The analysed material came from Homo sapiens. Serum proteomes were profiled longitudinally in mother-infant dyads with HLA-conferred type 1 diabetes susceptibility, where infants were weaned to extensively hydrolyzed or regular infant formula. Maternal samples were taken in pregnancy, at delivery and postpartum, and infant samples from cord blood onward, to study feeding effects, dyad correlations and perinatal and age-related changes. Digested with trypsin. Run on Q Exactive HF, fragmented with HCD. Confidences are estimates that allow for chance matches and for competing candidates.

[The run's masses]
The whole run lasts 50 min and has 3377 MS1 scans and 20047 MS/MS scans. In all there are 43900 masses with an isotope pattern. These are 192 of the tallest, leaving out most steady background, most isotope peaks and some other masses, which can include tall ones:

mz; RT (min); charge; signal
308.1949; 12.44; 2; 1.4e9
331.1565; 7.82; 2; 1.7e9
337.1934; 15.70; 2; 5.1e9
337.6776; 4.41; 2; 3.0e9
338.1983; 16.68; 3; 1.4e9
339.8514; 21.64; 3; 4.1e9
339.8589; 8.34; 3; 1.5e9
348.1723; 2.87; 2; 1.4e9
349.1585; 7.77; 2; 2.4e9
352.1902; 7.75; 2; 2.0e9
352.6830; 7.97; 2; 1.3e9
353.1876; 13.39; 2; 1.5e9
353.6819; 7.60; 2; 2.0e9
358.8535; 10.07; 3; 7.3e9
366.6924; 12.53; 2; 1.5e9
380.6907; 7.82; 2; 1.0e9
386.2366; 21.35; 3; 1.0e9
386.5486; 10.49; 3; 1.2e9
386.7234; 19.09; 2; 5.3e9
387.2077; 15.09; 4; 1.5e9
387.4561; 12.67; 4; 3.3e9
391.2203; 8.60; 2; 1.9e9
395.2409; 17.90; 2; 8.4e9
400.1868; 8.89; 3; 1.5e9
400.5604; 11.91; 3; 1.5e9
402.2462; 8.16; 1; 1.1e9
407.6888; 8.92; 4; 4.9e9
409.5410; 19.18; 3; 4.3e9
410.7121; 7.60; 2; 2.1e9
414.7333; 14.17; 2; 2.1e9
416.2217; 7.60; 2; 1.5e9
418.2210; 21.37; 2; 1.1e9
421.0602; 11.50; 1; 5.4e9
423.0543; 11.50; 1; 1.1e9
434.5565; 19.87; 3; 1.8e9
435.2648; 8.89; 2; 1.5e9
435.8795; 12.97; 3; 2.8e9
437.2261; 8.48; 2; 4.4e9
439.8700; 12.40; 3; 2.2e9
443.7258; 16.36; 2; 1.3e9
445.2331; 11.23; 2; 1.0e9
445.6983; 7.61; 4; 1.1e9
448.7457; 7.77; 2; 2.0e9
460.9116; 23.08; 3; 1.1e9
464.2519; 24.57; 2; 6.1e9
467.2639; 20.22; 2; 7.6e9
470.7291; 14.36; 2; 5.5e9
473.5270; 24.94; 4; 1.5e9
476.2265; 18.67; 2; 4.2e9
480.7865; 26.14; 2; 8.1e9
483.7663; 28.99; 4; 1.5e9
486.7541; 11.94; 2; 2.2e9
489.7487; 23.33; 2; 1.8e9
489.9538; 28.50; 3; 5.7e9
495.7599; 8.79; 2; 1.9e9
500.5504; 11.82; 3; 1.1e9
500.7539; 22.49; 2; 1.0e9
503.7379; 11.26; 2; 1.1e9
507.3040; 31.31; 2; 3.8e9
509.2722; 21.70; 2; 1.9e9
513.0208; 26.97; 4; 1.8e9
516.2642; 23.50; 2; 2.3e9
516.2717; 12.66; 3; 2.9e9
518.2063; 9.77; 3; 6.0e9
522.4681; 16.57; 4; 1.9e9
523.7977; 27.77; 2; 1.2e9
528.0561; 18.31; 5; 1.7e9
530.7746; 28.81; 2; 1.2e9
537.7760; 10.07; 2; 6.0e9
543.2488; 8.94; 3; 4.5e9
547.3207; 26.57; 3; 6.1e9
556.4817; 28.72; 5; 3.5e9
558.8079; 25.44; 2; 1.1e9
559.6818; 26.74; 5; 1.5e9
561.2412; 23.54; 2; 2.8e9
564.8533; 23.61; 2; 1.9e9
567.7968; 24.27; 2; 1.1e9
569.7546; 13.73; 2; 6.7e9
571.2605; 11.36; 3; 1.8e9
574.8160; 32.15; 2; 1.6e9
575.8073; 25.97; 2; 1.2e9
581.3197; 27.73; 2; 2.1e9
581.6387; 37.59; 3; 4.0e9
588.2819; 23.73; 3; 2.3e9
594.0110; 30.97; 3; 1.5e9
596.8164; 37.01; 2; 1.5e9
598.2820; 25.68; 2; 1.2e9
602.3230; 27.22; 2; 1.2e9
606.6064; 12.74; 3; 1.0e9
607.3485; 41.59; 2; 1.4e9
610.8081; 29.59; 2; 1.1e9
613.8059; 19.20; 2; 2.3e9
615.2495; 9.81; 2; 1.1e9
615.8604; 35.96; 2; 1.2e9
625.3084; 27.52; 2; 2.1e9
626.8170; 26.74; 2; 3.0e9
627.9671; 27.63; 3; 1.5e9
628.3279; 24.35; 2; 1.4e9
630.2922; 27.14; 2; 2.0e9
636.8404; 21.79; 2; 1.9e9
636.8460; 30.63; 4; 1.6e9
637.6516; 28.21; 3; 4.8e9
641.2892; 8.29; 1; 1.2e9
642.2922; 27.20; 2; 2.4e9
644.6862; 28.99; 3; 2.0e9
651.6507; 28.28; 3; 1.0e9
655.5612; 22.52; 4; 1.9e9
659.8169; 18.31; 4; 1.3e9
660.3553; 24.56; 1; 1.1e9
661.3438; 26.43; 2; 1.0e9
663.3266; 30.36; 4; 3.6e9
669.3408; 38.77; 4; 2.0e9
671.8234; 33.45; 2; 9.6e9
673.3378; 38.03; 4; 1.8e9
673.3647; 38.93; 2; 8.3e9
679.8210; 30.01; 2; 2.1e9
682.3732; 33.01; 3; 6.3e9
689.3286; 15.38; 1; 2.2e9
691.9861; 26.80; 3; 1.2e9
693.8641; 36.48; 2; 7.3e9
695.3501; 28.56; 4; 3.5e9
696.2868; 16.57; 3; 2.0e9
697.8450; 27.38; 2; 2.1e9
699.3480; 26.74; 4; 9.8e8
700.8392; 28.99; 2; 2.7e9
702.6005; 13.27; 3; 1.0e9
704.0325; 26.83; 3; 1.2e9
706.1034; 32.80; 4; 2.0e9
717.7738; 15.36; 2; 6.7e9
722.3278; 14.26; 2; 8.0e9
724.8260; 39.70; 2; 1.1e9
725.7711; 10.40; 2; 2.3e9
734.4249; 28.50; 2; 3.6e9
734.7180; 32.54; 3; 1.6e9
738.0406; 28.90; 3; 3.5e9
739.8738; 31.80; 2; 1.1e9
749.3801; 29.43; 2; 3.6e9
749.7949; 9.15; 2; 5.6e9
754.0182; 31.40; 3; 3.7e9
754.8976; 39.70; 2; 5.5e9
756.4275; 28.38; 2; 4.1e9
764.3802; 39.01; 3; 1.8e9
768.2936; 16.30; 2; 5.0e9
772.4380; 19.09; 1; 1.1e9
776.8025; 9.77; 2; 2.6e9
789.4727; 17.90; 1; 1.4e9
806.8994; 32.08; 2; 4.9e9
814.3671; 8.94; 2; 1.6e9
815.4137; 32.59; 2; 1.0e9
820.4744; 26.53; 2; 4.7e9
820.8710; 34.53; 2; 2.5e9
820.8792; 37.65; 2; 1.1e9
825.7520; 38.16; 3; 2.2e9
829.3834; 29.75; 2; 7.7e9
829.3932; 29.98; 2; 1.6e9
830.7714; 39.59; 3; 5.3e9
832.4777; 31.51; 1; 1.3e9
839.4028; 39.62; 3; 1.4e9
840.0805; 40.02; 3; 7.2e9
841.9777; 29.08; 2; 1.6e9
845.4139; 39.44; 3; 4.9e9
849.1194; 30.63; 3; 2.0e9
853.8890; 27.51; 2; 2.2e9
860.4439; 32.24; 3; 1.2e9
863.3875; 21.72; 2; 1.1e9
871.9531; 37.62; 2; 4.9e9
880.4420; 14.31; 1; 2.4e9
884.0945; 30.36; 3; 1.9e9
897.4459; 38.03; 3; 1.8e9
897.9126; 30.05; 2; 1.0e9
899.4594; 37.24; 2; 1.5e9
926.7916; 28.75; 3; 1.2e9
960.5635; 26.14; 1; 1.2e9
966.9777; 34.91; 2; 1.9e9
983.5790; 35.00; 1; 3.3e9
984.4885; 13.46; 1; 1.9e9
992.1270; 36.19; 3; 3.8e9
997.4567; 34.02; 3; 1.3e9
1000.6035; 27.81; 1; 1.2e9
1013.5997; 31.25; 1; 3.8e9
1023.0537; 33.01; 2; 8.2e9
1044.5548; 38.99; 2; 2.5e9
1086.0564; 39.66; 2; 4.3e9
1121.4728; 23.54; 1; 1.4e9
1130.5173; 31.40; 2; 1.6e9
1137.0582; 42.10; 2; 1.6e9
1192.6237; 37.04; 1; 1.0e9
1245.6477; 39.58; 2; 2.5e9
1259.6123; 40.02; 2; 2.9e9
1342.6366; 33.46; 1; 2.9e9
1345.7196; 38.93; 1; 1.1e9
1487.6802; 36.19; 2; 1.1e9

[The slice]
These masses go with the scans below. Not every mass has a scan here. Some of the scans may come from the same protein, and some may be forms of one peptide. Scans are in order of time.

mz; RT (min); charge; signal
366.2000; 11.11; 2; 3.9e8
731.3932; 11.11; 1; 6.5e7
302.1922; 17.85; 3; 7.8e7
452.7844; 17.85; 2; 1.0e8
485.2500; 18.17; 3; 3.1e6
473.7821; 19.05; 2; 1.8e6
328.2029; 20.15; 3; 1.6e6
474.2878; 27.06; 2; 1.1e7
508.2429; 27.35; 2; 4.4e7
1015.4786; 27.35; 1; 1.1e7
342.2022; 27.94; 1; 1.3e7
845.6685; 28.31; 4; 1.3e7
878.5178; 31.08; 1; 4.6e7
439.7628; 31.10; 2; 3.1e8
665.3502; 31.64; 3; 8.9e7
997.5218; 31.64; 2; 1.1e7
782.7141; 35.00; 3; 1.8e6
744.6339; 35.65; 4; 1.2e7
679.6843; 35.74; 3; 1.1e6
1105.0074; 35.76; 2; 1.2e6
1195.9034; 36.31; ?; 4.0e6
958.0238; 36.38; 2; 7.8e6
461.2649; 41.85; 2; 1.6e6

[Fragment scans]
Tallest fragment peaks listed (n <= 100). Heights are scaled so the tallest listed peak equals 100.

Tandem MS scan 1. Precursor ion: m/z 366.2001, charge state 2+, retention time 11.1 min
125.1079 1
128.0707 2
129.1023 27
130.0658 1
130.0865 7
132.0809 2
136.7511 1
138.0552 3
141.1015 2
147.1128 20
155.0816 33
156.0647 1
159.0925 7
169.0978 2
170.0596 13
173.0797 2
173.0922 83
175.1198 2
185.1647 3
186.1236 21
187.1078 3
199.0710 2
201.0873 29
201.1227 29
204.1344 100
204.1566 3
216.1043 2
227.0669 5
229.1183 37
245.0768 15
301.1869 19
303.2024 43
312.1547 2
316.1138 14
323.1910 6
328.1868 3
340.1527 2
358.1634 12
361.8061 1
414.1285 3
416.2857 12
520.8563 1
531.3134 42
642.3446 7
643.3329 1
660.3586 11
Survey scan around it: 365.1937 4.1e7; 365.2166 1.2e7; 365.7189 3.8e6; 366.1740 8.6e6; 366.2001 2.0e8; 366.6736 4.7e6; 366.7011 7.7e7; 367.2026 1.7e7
Marked peaks: 147.1128 (y1), 204.1344 (y2), 303.2024 (y3), 416.2857 (y4), 531.3134 (y5), 660.3586 (y6), 201.0873 (b2), 316.1138 (b3), 129.1023 (y1-H2O), 130.0865 (y1-NH3), 186.1236 (y2-H2O), 187.1078 (y2-NH3), 642.3446 (y6-H2O), 643.3329 (y6-NH3), 173.0922 (a2), 201.1227 (int(DL-CO)), 227.0669 (int(ED-H2O)), 229.1183 (int(DL)), 245.0768 (int(ED)), 328.1868 (int(DLV)), 340.1527 (int(EDL-H2O)), 358.1634 (int(EDL))
Leading candidate: AEDLVGK, firm, 99%

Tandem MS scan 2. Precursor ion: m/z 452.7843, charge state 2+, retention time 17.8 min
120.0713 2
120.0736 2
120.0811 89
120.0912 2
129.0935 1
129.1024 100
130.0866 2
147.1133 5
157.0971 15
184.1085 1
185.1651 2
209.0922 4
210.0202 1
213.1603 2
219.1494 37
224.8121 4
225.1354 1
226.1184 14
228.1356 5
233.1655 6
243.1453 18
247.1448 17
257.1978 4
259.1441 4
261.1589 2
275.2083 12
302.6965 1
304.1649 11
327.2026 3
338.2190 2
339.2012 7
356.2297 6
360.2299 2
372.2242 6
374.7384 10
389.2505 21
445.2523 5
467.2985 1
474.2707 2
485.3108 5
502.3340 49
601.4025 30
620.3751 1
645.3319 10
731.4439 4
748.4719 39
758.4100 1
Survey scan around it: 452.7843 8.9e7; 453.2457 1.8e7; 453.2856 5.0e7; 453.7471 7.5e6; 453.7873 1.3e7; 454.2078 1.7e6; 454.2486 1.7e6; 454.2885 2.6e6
Marked peaks: 147.1133 (y1), 275.2083 (y2), 389.2505 (y3), 502.3340 (y4), 601.4025 (y5), 748.4719 (y6), 374.7384 (y6(2+)), 157.0971 (b2), 304.1649 (b3), 130.0866 (y1-NH3), 257.1978 (y2-H2O), 372.2242 (y3-NH3), 485.3108 (y4-NH3), 731.4439 (y6-NH3), 129.1024 (a2), 185.1651 (int(VL-CO)), 213.1603 (int(VL)), 219.1494 (int(VF-CO)), 228.1356 (int(LN)), 243.1453 (int(NK)), 247.1448 (int(VF)), 327.2026 (int(VLN)), 356.2297 (int(LNK)), 360.2299 (int(FVL)), 474.2707 (int(FVLN)), 120.0811 (immonium F)
Leading candidate: GVFVLNKK, firm, 99%

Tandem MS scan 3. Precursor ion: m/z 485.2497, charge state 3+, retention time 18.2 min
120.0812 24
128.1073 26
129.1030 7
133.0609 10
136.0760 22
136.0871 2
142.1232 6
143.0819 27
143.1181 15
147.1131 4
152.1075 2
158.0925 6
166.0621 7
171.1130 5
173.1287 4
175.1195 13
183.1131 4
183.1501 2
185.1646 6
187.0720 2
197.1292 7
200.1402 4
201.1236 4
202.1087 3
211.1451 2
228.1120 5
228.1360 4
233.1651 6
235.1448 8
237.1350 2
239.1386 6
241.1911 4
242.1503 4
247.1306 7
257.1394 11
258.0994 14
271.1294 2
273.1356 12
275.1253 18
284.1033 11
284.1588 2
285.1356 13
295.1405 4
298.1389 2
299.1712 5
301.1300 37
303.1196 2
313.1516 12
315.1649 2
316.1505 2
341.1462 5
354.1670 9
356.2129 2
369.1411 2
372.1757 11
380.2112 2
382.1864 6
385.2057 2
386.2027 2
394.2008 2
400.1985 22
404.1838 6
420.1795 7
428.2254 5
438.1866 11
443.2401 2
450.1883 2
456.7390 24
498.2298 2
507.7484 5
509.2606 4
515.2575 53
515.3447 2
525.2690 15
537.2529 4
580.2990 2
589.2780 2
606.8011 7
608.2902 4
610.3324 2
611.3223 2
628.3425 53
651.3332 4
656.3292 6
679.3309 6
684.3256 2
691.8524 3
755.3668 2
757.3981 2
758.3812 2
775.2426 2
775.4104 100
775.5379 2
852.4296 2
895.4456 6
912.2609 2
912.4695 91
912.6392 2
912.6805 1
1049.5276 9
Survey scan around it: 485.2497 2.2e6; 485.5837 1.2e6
Marked peaks: 175.1195 (y1), 428.2254 (y4), 515.2575 (y5), 628.3425 (y6), 775.4104 (y7), 912.4695 (y8), 456.7390 (y8(2+)), 1049.5276 (y9), 525.2690 (y9(2+)), 606.8011 (y10(2+)), 656.3292 (y11(2+)), 691.8524 (y12(2+)), 143.0819 (b2), 242.1503 (b3), 679.3309 (b6), 158.0925 (y1-NH3), 498.2298 (y5-NH3), 610.3324 (y6-H2O), 757.3981 (y7-H2O), 758.3812 (y7-NH3), 895.4456 (y8-NH3), 651.3332 (a6), 143.1181 (int(AV-CO)), 171.1130 (int(AV)), 173.1287 (int(IS-CO)), 183.1131 (int(IS-H2O)), 201.1236 (int(IS)), 247.1306 (int(HH-CO)), 257.1394 (int(HF-CO)), 273.1356 (int(YH-CO)), 275.1253 (int(HH)), 285.1356 (int(HF)), 298.1389 (int(ISD(-h2o))), 301.1300 (int(YH)), 341.1462 (int(SD(-h2o)GV)), 400.1985 (int(VYH)), 438.1866 (int(YHH)), 120.0812 (immonium F), 136.0760 (immonium Y)
Leading candidate: AAVYHHFISD(-h2o)GVR, good, 85%

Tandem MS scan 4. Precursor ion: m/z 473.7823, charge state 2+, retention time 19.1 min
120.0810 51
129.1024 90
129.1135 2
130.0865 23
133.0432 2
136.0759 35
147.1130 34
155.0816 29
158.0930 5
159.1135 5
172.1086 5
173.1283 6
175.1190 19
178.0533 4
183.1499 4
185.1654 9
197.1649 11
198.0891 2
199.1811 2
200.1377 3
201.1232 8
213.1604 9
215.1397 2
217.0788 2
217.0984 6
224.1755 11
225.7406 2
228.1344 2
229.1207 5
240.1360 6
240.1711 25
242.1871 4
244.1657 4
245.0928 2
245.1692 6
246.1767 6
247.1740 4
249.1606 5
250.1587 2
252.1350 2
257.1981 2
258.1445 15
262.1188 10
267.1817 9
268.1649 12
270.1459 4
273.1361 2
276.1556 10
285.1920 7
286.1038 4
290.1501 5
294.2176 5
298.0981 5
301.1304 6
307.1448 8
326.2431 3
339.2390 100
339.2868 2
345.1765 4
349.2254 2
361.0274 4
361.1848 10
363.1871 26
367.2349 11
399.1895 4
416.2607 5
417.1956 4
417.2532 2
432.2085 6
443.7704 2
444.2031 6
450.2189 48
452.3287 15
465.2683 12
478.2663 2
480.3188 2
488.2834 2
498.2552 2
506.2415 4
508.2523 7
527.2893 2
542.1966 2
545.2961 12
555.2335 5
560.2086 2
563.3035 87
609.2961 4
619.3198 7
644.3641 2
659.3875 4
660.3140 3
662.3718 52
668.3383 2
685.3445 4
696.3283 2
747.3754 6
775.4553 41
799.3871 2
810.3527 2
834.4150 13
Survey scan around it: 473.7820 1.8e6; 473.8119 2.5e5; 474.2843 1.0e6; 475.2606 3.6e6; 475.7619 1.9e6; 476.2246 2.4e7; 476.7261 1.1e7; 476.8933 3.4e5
Marked peaks: 147.1130 (y1), 276.1556 (y2), 363.1871 (y3), 450.2189 (y4), 563.3035 (y5), 662.3718 (y6), 775.4553 (y7), 172.1086 (b1), 285.1920 (b2), 129.1024 (y1-H2O), 130.0865 (y1-NH3), 258.1445 (y2-H2O), 345.1765 (y3-H2O), 432.2085 (y4-H2O), 217.0984 (y4-NH3(2+)), 545.2961 (y5-H2O), 644.3641 (y6-H2O), 267.1817 (b2-H2O), 268.1649 (b2-NH3), 367.2349 (b3-NH3), 480.3188 (b4-NH3), 240.1711 (b4-H2O(2+)), 257.1981 (a2), 465.2683 (prec-NH3(2+)), 173.1283 (int(LS-CO)), 185.1654 (int(LV-CO)), 201.1232 (int(LS)), 213.1604 (int(LV)), 326.2431 (int(LVL)), 417.1956 (int(LSSE))
Leading candidate: (carb)-KLVLSSEK, good, 85%

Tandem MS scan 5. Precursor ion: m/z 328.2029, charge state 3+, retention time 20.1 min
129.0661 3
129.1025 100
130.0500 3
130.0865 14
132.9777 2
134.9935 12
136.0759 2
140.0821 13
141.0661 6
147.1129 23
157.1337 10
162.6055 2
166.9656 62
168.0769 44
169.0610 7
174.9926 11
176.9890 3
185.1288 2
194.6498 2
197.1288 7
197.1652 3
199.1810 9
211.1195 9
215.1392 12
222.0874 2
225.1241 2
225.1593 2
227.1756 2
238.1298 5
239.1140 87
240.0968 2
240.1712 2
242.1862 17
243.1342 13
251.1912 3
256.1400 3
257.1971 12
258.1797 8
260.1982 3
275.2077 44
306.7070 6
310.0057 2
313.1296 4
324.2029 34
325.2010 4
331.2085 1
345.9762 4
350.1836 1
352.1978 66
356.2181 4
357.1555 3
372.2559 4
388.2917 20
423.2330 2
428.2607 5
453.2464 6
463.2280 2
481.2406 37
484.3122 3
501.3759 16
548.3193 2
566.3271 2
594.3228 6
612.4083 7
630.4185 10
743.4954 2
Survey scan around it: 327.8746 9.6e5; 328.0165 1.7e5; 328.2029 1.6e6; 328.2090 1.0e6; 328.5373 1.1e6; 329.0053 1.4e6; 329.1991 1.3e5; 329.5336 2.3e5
Marked peaks: 147.1129 (y1), 275.2077 (y2), 388.2917 (y3), 194.6498 (y3(2+)), 501.3759 (y4), 251.1912 (y4(2+)), 630.4185 (y5), 743.4954 (y6), 372.2559 (y6(2+)), 169.0610 (b2), 240.0968 (b3), 129.1025 (y1-H2O), 130.0865 (y1-NH3), 257.1971 (y2-H2O), 258.1797 (y2-NH3), 612.4083 (y5-H2O), 306.7070 (y5-H2O(2+)), 222.0874 (b3-H2O), 141.0661 (a2), 356.2181 (int(LEL)), 484.3122 (int(ELIK))
Leading candidate: (pyro)-QGALELIKK, firm, 99%

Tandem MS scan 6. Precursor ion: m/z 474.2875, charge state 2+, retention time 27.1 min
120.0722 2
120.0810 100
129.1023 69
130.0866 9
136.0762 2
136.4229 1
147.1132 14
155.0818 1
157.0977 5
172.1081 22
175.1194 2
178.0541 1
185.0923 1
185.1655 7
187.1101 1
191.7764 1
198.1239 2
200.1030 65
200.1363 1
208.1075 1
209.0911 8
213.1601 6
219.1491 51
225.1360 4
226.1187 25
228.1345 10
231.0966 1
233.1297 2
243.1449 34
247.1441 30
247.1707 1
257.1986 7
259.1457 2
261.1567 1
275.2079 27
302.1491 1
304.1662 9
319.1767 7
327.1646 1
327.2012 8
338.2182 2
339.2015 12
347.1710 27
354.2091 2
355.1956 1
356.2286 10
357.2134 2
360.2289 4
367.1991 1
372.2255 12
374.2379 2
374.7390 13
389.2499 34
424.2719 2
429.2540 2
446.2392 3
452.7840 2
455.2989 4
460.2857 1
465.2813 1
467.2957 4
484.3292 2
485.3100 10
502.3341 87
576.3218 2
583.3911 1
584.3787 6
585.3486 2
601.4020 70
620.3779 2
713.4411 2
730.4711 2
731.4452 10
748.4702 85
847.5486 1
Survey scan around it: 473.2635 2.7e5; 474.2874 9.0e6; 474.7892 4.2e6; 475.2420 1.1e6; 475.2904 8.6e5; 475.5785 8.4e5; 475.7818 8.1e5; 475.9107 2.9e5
Relative to scan 2, the neutral mass is about 43.01 Da heavier. The peaks in common include scan 2's y1, y2, y3, y4, y5, y6 and y6(2+). Shifted by that mass: that scan's b2 to 200.1030, b3 to 347.1710.
Marked peaks: 147.1132 (y1), 275.2079 (y2), 389.2499 (y3), 502.3341 (y4), 601.4020 (y5), 748.4702 (y6), 374.7390 (y6(2+)), 424.2719 (y7(2+)), 200.1030 (b2), 347.1710 (b3), 446.2392 (b4), 129.1023 (y1-H2O), 130.0866 (y1-NH3), 257.1986 (y2-H2O), 372.2255 (y3-NH3), 485.3100 (y4-NH3), 584.3787 (y5-NH3), 731.4452 (y6-NH3), 172.1081 (a2), 319.1767 (a3), 465.2813 (prec-H2O(2+)), 185.1655 (int(VL-CO)), 213.1601 (int(VL)), 219.1491 (int(VF-CO)), 228.1345 (int(LN)), 243.1449 (int(NK)), 247.1441 (int(VF)), 327.2012 (int(VLN)), 356.2286 (int(LNK)), 360.2289 (int(FVL)), 455.2989 (int(VLNK)), 120.0810 (immonium F)
Leading candidate: (carb)-GVFVLNKK, good, 90%

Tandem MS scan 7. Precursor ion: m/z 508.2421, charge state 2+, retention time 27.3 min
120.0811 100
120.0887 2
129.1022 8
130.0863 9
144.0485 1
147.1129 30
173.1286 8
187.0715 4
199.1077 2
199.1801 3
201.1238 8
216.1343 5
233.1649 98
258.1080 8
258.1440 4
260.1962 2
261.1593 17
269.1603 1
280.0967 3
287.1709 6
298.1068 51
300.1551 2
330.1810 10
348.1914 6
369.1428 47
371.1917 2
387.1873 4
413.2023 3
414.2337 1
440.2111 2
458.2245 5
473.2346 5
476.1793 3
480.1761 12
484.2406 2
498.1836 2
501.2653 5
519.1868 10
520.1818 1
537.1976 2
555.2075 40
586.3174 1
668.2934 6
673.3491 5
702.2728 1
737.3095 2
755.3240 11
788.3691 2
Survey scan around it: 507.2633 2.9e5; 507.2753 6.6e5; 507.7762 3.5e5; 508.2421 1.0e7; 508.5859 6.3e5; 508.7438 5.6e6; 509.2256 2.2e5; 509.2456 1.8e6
Marked peaks: 147.1129 (y1), 298.1068 (y2), 369.1428 (y3), 498.1836 (y4), 555.2075 (y5), 668.2934 (y6), 755.3240 (y7), 261.1593 (b2), 348.1914 (b3), 129.1022 (y1-H2O), 130.0863 (y1-NH3), 280.0967 (y2-H2O), 480.1761 (y4-H2O), 537.1976 (y5-H2O), 737.3095 (y7-H2O), 330.1810 (b3-H2O), 233.1649 (a2), 173.1286 (int(IS-CO)), 187.0715 (int(GE)), 201.1238 (int(IS)), 258.1080 (int(GEA)), 258.1440 (int(SLG)), 300.1551 (int(LGE)), 371.1917 (int(LGEA)), 387.1873 (int(SLGE)), 120.0811 (immonium F)
Leading candidate: FISLGEAC(triox)K, good, 90%

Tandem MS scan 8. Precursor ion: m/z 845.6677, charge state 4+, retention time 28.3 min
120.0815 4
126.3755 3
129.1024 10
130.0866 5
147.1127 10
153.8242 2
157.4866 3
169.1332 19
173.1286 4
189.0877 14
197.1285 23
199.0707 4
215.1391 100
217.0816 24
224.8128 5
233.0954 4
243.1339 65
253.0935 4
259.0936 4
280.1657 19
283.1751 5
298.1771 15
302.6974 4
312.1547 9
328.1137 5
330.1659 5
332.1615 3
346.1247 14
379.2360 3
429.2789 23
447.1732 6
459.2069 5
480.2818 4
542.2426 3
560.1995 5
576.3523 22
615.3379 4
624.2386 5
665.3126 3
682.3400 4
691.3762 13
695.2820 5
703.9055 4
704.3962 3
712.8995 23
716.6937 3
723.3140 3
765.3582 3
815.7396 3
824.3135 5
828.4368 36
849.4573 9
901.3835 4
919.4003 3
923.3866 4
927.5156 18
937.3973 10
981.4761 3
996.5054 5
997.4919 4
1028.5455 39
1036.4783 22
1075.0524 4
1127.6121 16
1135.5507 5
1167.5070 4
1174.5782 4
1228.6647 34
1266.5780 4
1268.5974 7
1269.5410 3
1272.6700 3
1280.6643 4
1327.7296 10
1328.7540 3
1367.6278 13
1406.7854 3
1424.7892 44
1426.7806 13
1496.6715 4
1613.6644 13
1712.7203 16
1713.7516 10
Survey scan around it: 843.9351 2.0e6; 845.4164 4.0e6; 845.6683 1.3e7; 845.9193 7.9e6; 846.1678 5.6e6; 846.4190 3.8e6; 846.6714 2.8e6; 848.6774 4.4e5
Marked peaks: 147.1127 (y1), 429.2789 (y4), 576.3523 (y5), 691.3762 (y6), 828.4368 (y7), 927.5156 (y8), 1028.5455 (y9), 1127.6121 (y10), 1228.6647 (y11), 1327.7296 (y12), 1424.7892 (y13), 712.8995 (y13(2+)), 243.1339 (b2), 330.1659 (b3), 459.2069 (b4), 919.4003 (b8), 129.1024 (y1-H2O), 130.0866 (y1-NH3), 280.1657 (y5-NH3(2+)), 1406.7854 (y13-H2O), 704.3962 (y13-NH3(2+)), 996.5054 (y19-H2O(2+)), 312.1547 (b3-H2O), 901.3835 (b8-H2O), 215.1391 (a2), 169.1332 (int(VP-CO)), 189.0877 (int(ES-CO)), 197.1285 (int(VP)), 199.0707 (int(ES-H2O)), 217.0816 (int(ES)), 233.0954 (int(TM)), 253.0935 (int(HD)), 259.0936 (int(EE)), 283.1751 (int(PGK)), 298.1771 (int(PVT)), 328.1137 (int(ESE-H2O)), 332.1615 (int(TMV)), 346.1247 (int(ESE)), 447.1732 (int(SEET)), 120.0815 (immonium F)
Leading candidate: LESEETMVLEAHDAQGDVPVTVTVHDFPGKK selected as M+1, fair, 65%; or LESEETMVLEAHDAQ(deam)GDVPVTVTVHDFPGKK, speculative, 20%
The 1 Da shift has two readings: isotope or deamidation.

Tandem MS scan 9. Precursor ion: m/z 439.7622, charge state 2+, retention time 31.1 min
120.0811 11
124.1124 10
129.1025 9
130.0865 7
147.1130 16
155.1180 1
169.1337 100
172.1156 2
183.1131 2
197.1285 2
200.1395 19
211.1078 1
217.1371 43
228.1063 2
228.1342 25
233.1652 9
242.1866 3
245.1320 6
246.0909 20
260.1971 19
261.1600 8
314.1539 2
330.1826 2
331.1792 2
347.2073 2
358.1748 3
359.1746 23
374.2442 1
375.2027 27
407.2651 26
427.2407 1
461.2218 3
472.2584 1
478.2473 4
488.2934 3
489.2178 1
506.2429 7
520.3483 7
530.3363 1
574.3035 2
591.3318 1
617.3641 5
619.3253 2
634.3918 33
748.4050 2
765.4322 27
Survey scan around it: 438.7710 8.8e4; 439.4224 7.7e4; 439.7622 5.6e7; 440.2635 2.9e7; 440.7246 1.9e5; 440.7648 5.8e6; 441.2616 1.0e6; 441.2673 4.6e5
Marked peaks: 147.1130 (y1), 260.1971 (y2), 407.2651 (y3), 520.3483 (y4), 634.3918 (y5), 765.4322 (y6), 245.1320 (b2), 359.1746 (b3), 472.2584 (b4), 619.3253 (b5), 129.1025 (y1-H2O), 130.0865 (y1-NH3), 242.1866 (y2-H2O), 617.3641 (y5-NH3), 748.4050 (y6-NH3), 217.1371 (a2), 331.1792 (a3), 591.3318 (a5), 200.1395 (int(NI-CO)), 228.1342 (int(NI)), 233.1652 (int(IF-CO)), 246.0909 (int(MN)), 261.1600 (int(IF)), 374.2442 (int(IFL)), 375.2027 (int(NIF)), 506.2429 (int(MNIF)), 120.0811 (immonium F)
Leading candidate: LMNIFLK, firm, 99%

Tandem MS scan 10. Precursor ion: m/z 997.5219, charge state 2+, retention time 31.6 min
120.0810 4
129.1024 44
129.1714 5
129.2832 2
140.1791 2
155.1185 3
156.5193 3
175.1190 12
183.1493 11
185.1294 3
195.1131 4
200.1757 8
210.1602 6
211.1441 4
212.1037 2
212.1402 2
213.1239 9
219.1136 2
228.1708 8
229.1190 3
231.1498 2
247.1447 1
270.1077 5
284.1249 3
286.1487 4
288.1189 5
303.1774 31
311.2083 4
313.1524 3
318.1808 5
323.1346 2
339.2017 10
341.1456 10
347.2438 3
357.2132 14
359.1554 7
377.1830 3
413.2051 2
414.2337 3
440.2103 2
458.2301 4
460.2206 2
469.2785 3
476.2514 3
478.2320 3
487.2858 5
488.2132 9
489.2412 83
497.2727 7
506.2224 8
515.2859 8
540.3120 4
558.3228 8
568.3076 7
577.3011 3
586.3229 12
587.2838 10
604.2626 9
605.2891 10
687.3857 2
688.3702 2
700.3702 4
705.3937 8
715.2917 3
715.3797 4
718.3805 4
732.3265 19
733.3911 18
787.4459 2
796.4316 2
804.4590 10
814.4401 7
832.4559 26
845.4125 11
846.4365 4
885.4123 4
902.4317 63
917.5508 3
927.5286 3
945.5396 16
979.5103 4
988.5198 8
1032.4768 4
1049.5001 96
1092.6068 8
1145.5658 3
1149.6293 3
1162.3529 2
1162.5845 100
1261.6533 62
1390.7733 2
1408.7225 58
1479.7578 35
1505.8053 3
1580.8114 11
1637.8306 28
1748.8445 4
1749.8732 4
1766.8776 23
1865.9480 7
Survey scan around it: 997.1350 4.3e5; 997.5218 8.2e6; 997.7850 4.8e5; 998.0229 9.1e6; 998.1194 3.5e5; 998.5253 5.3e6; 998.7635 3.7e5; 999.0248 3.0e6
Marked peaks: 175.1190 (y1), 303.1774 (y2), 489.2412 (y4), 604.2626 (y5), 732.3265 (y6), 845.4125 (y7), 902.4317 (y8), 1049.5001 (y9), 1162.5845 (y10), 1261.6533 (y11), 1408.7225 (y12), 1479.7578 (y13), 1580.8114 (y14), 1637.8306 (y15), 1766.8776 (y16), 1865.9480 (y17), 228.1708 (b2), 357.2132 (b3), 414.2337 (b4), 515.2859 (b5), 586.3229 (b6), 733.3911 (b7), 832.4559 (b8), 945.5396 (b9), 1092.6068 (b10), 1149.6293 (b11), 1390.7733 (b13), 1505.8053 (b14), 846.4365 (b16(2+)), 286.1487 (y2-NH3), 885.4123 (y8-NH3), 1032.4768 (y9-NH3), 1145.5658 (y10-NH3), 1748.8445 (y16-H2O), 210.1602 (b2-H2O), 211.1441 (b2-NH3), 339.2017 (b3-H2O), 497.2727 (b5-H2O), 568.3076 (b6-H2O), 715.3797 (b7-H2O), 814.4401 (b8-H2O), 927.5286 (b9-H2O), 200.1757 (a2), 487.2858 (a5), 558.3228 (a6), 705.3937 (a7), 804.4590 (a8), 917.5508 (a9), 988.5198 (prec-H2O(2+)), 219.1136 (int(AF)), 229.1190 (int(VE)), 247.1447 (int(FV)), 270.1077 (int(EGT-H2O)), 288.1189 (int(EGT)), 318.1808 (int(AFV)), 359.1554 (int(EGTA)), 377.1830 (int(GTAF)), 120.0810 (immonium F)
Leading candidate: KVEGTAFVIFGIQDGEQR, firm, 99%

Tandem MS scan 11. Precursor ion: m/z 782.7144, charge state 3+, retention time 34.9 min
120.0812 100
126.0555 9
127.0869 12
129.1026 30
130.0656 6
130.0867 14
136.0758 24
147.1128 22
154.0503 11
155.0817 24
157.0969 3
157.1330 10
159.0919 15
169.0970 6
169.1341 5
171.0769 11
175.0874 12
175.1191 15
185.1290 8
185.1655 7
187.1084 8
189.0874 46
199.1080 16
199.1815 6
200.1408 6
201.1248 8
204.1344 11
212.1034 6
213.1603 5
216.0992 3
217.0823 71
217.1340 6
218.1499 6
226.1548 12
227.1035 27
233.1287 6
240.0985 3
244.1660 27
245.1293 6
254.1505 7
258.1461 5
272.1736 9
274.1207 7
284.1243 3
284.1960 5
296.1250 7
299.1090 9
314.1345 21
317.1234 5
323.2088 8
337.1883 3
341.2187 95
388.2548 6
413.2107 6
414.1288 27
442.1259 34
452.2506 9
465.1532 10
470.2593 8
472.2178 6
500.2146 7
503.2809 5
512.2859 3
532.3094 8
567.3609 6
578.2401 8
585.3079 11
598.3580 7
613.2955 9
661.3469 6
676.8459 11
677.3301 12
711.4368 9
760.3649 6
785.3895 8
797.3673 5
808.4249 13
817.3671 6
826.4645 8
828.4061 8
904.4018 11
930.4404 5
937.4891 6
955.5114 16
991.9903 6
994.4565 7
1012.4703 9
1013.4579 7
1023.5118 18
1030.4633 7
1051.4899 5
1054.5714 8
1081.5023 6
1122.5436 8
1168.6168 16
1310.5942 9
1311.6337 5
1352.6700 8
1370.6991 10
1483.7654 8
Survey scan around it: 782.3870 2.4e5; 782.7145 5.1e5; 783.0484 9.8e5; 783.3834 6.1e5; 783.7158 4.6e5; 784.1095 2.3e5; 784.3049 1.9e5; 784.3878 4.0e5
Marked peaks: 147.1128 (y1), 244.1660 (y2), 341.2187 (y3), 470.2593 (y4), 598.3580 (y5), 711.4368 (y6), 826.4645 (y7), 955.5114 (y8), 1054.5714 (y9), 1168.6168 (y10), 1370.6991 (y11), 1483.7654 (y12), 991.9903 (y16(2+)), 217.0823 (b2), 129.1026 (y1-H2O), 130.0867 (y1-NH3), 226.1548 (y2-H2O), 323.2088 (y3-H2O), 452.2506 (y4-H2O), 937.4891 (y8-H2O), 1352.6700 (y11-H2O), 676.8459 (y11-H2O(2+)), 677.3301 (y11-NH3(2+)), 930.4404 (b15-NH3(2+)), 994.4565 (b16-H2O(2+)), 189.0874 (a2), 199.1080 (int(PE-CO)), 217.1340 (int(FP-CO)), 227.1035 (int(PE)), 245.1293 (int(FP)), 258.1461 (int(KE)), 274.1207 (int(SW)), 296.1250 (int(PES-H2O)), 314.1345 (int(PES)), 317.1234 (int(W(ox)N)), 500.2146 (int(PESW)), 613.2955 (int(PESWL)), 120.0812 (immonium F), 159.0919 (immonium W)
Leading candidate: SEFPESWLW(ox)NVEDLKEPPK, good, 85%

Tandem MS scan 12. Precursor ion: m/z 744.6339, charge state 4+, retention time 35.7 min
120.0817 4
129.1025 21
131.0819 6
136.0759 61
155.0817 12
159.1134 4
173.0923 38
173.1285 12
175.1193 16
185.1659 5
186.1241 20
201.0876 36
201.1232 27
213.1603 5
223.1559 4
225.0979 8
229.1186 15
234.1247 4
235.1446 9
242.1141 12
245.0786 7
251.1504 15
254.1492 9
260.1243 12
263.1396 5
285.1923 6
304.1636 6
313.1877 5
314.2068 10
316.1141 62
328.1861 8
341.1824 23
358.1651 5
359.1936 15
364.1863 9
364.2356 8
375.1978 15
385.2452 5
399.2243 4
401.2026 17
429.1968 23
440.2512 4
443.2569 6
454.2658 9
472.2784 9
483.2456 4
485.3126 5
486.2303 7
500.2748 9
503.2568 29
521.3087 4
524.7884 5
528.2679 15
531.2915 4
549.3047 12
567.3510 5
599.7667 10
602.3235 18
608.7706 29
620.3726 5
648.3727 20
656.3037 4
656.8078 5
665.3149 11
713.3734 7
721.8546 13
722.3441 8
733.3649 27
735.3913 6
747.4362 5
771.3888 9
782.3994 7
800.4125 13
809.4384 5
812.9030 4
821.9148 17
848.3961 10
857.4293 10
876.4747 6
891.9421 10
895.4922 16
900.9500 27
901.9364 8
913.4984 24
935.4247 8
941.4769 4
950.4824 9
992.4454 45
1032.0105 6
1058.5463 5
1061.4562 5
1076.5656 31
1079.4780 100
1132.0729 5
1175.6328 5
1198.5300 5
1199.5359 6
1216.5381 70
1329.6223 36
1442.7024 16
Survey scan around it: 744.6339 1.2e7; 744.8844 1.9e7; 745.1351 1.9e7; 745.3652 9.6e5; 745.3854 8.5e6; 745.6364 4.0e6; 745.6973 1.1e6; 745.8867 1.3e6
Marked peaks: 175.1193 (y1), 304.1636 (y2), 375.1978 (y3), 503.2568 (y4), 602.3235 (y5), 733.3649 (y6), 848.3961 (y7), 935.4247 (y8), 992.4454 (y9), 1079.4780 (y10), 1216.5381 (y11), 608.7706 (y11(2+)), 1329.6223 (y12), 665.3149 (y12(2+)), 1442.7024 (y13), 721.8546 (y13(2+)), 771.3888 (y14(2+)), 821.9148 (y15(2+)), 857.4293 (y16(2+)), 900.9500 (y17(2+)), 950.4824 (y18(2+)), 1032.0105 (y19(2+)), 1132.0729 (y21(2+)), 201.0876 (b2), 316.1141 (b3), 429.1968 (b4), 528.2679 (b5), 800.4125 (b8), 913.4984 (b9), 1076.5656 (b10), 1175.6328 (b11), 486.2303 (y4-NH3), 1061.4562 (y10-H2O), 1198.5300 (y11-H2O), 599.7667 (y11-H2O(2+)), 656.3037 (y12-H2O(2+)), 656.8078 (y12-NH3(2+)), 812.9030 (y15-H2O(2+)), 891.9421 (y17-H2O(2+)), 941.4769 (y18-H2O(2+)), 782.3994 (b8-H2O), 895.4922 (b9-H2O), 1058.5463 (b10-H2O), 173.0923 (a2), 401.2026 (a4), 500.2748 (a5), 173.1285 (int(SL-CO)), 185.1659 (int(LV-CO)), 186.1241 (int(GK)), 201.1232 (int(SL)), 213.1603 (int(LV)), 223.1559 (int(LH-CO)), 225.0979 (int(HS)), 229.1186 (int(DL)), 235.1446 (int(YV-CO)), 242.1141 (int(SAT-H2O)), 245.0786 (int(ED)), 251.1504 (int(LH)), 260.1243 (int(SAT)), 263.1396 (int(YV)), 285.1923 (int(VGK)), 314.2068 (int(TVI)), 328.1861 (int(DLV)), 359.1936 (int(VSAT)), 364.1863 (int(SLY)), 364.2356 (int(ILH)), 385.2452 (int(ATVI)), 136.0759 (immonium Y), 1199.5359 (y11-H2O+i)
Leading candidate: AEDLVGKSLYVSATVILHSGSDMVQAER, firm, 99%

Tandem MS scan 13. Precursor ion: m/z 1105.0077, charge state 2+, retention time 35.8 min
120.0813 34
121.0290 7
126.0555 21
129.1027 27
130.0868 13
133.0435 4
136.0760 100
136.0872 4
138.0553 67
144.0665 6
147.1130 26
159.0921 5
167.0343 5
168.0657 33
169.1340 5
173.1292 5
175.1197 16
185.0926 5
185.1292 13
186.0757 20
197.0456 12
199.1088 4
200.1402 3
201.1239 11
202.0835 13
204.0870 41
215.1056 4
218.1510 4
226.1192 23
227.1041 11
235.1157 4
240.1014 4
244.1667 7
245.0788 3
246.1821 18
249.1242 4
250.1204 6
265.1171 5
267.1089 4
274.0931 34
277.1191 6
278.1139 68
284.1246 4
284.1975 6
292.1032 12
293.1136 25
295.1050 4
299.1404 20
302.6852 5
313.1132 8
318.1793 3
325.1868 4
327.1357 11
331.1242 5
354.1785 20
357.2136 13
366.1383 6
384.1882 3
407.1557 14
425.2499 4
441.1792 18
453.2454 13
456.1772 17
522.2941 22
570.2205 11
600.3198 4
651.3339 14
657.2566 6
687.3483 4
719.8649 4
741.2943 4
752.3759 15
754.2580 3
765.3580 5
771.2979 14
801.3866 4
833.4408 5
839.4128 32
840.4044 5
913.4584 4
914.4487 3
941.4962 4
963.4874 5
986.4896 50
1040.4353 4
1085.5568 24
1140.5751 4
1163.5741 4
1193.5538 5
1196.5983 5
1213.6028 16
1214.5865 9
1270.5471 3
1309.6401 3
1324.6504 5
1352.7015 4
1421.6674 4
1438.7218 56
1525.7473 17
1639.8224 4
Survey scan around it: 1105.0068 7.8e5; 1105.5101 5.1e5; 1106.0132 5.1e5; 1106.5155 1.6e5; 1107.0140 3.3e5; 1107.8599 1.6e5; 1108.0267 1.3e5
Marked peaks: 147.1130 (y1), 246.1821 (y2), 522.2941 (y4), 651.3339 (y5), 752.3759 (y6), 839.4128 (y7), 986.4896 (y8), 1085.5568 (y9), 1213.6028 (y10), 1438.7218 (y12), 719.8649 (y12(2+)), 1525.7473 (y13), 1639.8224 (y14), 278.1139 (b2), 441.1792 (b3), 570.2205 (b4), 771.2979 (b6), 129.1027 (y1-H2O), 130.0868 (y1-NH3), 357.2136 (y3-H2O), 1196.5983 (y10-NH3), 1324.6504 (y11-NH3), 754.2580 (b6-NH3), 250.1204 (a2), 185.0926 (int(SP)), 202.0835 (int(NS)), 226.1192 (int(PQ)), 249.1242 (int(EF-CO)), 265.1171 (int(YE-CO)), 277.1191 (int(EF)), 293.1136 (int(YE)), 299.1404 (int(YY-CO)), 313.1132 (int(ENS-H2O)), 327.1357 (int(YY)), 331.1242 (int(ENS)), 354.1785 (int(PQQ)), 407.1557 (int(YEN)), 453.2454 (int(PQQV)), 456.1772 (int(YYE)), 687.3483 (int(PQQVFS)), 120.0813 (immonium F), 136.0760 (immonium Y)
Leading candidate: (carb)-AYYENSPQQVFSTEFEVK, good, 85%

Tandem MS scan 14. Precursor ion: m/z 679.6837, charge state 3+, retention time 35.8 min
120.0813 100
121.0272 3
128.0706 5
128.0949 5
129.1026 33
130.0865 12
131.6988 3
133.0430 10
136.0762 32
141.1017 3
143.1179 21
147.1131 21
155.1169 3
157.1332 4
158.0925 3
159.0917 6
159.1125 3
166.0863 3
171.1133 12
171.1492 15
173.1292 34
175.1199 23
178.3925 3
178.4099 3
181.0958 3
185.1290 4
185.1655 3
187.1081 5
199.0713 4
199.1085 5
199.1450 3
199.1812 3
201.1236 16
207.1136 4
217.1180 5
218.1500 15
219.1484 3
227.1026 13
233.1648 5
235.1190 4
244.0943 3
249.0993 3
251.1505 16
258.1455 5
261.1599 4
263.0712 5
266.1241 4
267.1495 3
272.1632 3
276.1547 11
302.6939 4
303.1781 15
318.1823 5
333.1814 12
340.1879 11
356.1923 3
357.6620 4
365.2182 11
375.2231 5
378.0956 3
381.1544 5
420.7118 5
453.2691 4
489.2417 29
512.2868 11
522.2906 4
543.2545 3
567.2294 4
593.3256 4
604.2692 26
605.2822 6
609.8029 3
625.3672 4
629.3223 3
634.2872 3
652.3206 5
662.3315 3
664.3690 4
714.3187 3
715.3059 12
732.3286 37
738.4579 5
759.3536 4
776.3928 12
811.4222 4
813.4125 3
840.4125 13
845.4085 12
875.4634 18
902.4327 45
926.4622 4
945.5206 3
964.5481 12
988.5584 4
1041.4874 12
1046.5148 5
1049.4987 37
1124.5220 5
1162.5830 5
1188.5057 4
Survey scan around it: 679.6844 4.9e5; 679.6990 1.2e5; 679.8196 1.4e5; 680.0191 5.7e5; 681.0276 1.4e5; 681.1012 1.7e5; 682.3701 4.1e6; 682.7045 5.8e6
Marked peaks: no assignments
Leading candidate: no confident match

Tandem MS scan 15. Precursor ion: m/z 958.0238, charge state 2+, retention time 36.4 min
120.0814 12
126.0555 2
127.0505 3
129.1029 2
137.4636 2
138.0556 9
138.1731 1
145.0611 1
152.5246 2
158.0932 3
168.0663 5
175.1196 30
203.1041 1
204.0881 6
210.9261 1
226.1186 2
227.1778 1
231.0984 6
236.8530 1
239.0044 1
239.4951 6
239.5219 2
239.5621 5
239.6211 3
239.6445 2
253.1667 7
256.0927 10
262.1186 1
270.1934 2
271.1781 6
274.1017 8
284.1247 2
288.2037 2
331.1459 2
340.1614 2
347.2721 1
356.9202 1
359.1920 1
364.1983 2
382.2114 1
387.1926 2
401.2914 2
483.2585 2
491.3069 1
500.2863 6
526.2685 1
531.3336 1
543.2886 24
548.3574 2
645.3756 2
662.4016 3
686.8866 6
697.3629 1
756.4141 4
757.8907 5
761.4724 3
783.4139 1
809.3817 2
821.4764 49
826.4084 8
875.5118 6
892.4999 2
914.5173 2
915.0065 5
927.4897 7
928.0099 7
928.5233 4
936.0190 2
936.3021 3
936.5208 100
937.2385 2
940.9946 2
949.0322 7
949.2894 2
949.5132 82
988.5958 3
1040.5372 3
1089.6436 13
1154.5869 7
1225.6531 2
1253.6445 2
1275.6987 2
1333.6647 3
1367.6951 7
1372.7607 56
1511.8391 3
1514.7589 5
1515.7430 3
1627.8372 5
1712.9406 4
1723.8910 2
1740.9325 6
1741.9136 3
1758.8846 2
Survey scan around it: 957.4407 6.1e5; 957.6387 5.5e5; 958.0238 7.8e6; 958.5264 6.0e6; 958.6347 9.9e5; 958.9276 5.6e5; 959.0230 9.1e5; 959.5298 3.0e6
Marked peaks: 175.1196 (y1), 288.2037 (y2), 401.2914 (y3), 548.3574 (y4), 662.4016 (y5), 761.4724 (y6), 875.5118 (y7), 988.5958 (y8), 1089.6436 (y9), 1275.6987 (y11), 1372.7607 (y12), 686.8866 (y12(2+)), 821.4764 (y14(2+)), 145.0611 (b1), 274.1017 (b2), 387.1926 (b3), 543.2886 (b4), 697.3629 (b6), 826.4084 (b7), 1040.5372 (b9), 1154.5869 (b10), 1253.6445 (b11), 1367.6951 (b12), 1514.7589 (b13), 757.8907 (b13(2+)), 1627.8372 (b14), 1740.9325 (b15), 158.0932 (y1-NH3), 270.1934 (y2-H2O), 271.1781 (y2-NH3), 531.3336 (y4-NH3), 645.3756 (y5-NH3), 1511.8391 (y13-NH3), 756.4141 (y13-NH3(2+)), 256.0927 (b2-H2O), 526.2685 (b4-NH3), 809.3817 (b7-NH3), 1723.8910 (b15-NH3), 359.1920 (a3), 1225.6531 (a11), 1712.9406 (a15), 949.0322 (prec-H2O(2+)), 949.5132 (prec-NH3(2+)), 203.1041 (int(ET-CO)), 227.1778 (int(LL)), 231.0984 (int(ET)), 262.1186 (int(NF)), 284.1247 (int(PGE)), 120.0814 (immonium F)
Leading candidate: (carb)-TELRPGETLNVNFLLR, good, 85%

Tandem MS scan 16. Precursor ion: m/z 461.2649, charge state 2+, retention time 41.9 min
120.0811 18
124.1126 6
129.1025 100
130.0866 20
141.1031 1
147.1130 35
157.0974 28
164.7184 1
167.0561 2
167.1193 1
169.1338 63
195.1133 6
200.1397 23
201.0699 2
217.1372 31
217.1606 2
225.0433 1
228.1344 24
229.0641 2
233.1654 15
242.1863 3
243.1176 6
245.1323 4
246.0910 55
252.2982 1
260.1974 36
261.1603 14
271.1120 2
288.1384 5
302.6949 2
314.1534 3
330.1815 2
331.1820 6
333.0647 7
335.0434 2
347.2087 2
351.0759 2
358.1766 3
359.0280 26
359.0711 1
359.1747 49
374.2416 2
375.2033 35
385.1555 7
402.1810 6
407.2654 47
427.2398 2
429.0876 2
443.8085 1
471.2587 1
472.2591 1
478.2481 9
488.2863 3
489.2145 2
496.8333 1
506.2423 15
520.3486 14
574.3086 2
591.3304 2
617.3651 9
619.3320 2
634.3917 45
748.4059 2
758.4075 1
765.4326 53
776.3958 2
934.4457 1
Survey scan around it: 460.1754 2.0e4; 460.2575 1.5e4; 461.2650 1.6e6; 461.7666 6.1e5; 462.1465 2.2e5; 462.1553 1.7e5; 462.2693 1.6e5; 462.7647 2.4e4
Compared with scan 9, this peptide measures about 43.01 Da heavier. Recurring here: that scan's y1, y2, y3, y4, y5 and y6. Shifted by that mass: that scan's b2 to 288.1384, b3 to 402.1810.
Marked peaks: 147.1130 (y1), 260.1974 (y2), 407.2654 (y3), 520.3486 (y4), 634.3917 (y5), 765.4326 (y6), 157.0974 (b1), 288.1384 (b2), 402.1810 (b3), 130.0866 (y1-NH3), 242.1863 (y2-H2O), 617.3651 (y5-NH3), 748.4059 (y6-NH3), 385.1555 (b3-NH3), 129.1025 (a1), 200.1397 (int(NI-CO)), 228.1344 (int(NI)), 233.1654 (int(IF-CO)), 246.0910 (int(MN)), 261.1603 (int(IF)), 359.1747 (int(MNI)), 374.2416 (int(IFL)), 375.2033 (int(NIF)), 488.2863 (int(NIFL)), 506.2423 (int(MNIF)), 120.0811 (immonium F)
Leading candidate: (carb)-LMNIFLK, good, 85%

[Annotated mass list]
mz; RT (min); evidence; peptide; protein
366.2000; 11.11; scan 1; AEDLVGK; C3 (or a close relative)
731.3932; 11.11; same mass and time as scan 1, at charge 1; AEDLVGK; C3 (or a close relative)
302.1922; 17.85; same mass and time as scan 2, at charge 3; GVFVLNKK; C3
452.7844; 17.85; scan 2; GVFVLNKK; C3
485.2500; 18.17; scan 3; AAVYHHFISD(-h2o)GVR; C3
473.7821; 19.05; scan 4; (carb)-KLVLSSEK; C3 (or a close relative)
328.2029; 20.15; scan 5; (pyro)-QGALELIKK; C3
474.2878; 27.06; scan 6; (carb)-GVFVLNKK; C3
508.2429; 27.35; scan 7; FISLGEAC(triox)K; C3
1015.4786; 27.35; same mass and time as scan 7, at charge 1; FISLGEAC(triox)K; C3
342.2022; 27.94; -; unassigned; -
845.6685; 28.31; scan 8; LESEETMVLEAHDAQGDVPVTVTVHDFPGKK selected as M+1 (uncertain); C3
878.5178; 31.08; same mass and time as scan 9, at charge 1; LMNIFLK; C3
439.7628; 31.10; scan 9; LMNIFLK; C3
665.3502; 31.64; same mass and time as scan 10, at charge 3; KVEGTAFVIFGIQDGEQR; C3
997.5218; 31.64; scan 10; KVEGTAFVIFGIQDGEQR; C3
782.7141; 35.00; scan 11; SEFPESWLW(ox)NVEDLKEPPK; C3
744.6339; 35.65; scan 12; AEDLVGKSLYVSATVILHSGSDMVQAER; C3
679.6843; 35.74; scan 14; unassigned; -
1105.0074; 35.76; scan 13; (carb)-AYYENSPQQVFSTEFEVK; C3
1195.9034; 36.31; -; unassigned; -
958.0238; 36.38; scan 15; (carb)-TELRPGETLNVNFLLR; C3
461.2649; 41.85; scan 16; (carb)-LMNIFLK; C3

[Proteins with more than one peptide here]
- Scans 1, 2, 3, 4, 5, 6, 7, 8, 9, 10, 11, 12, 13, 15 and 16: 13 peptides of Complement C3 (C3, P01024). These scans cover residues 36-73, 208-225, 264-281, 316-343, 463-478, 601-608, 713-721, 765-783, 790-796, 914-926 and 1043-1051 of its 1663 residues. 2 of the peptides could also come from a close relative.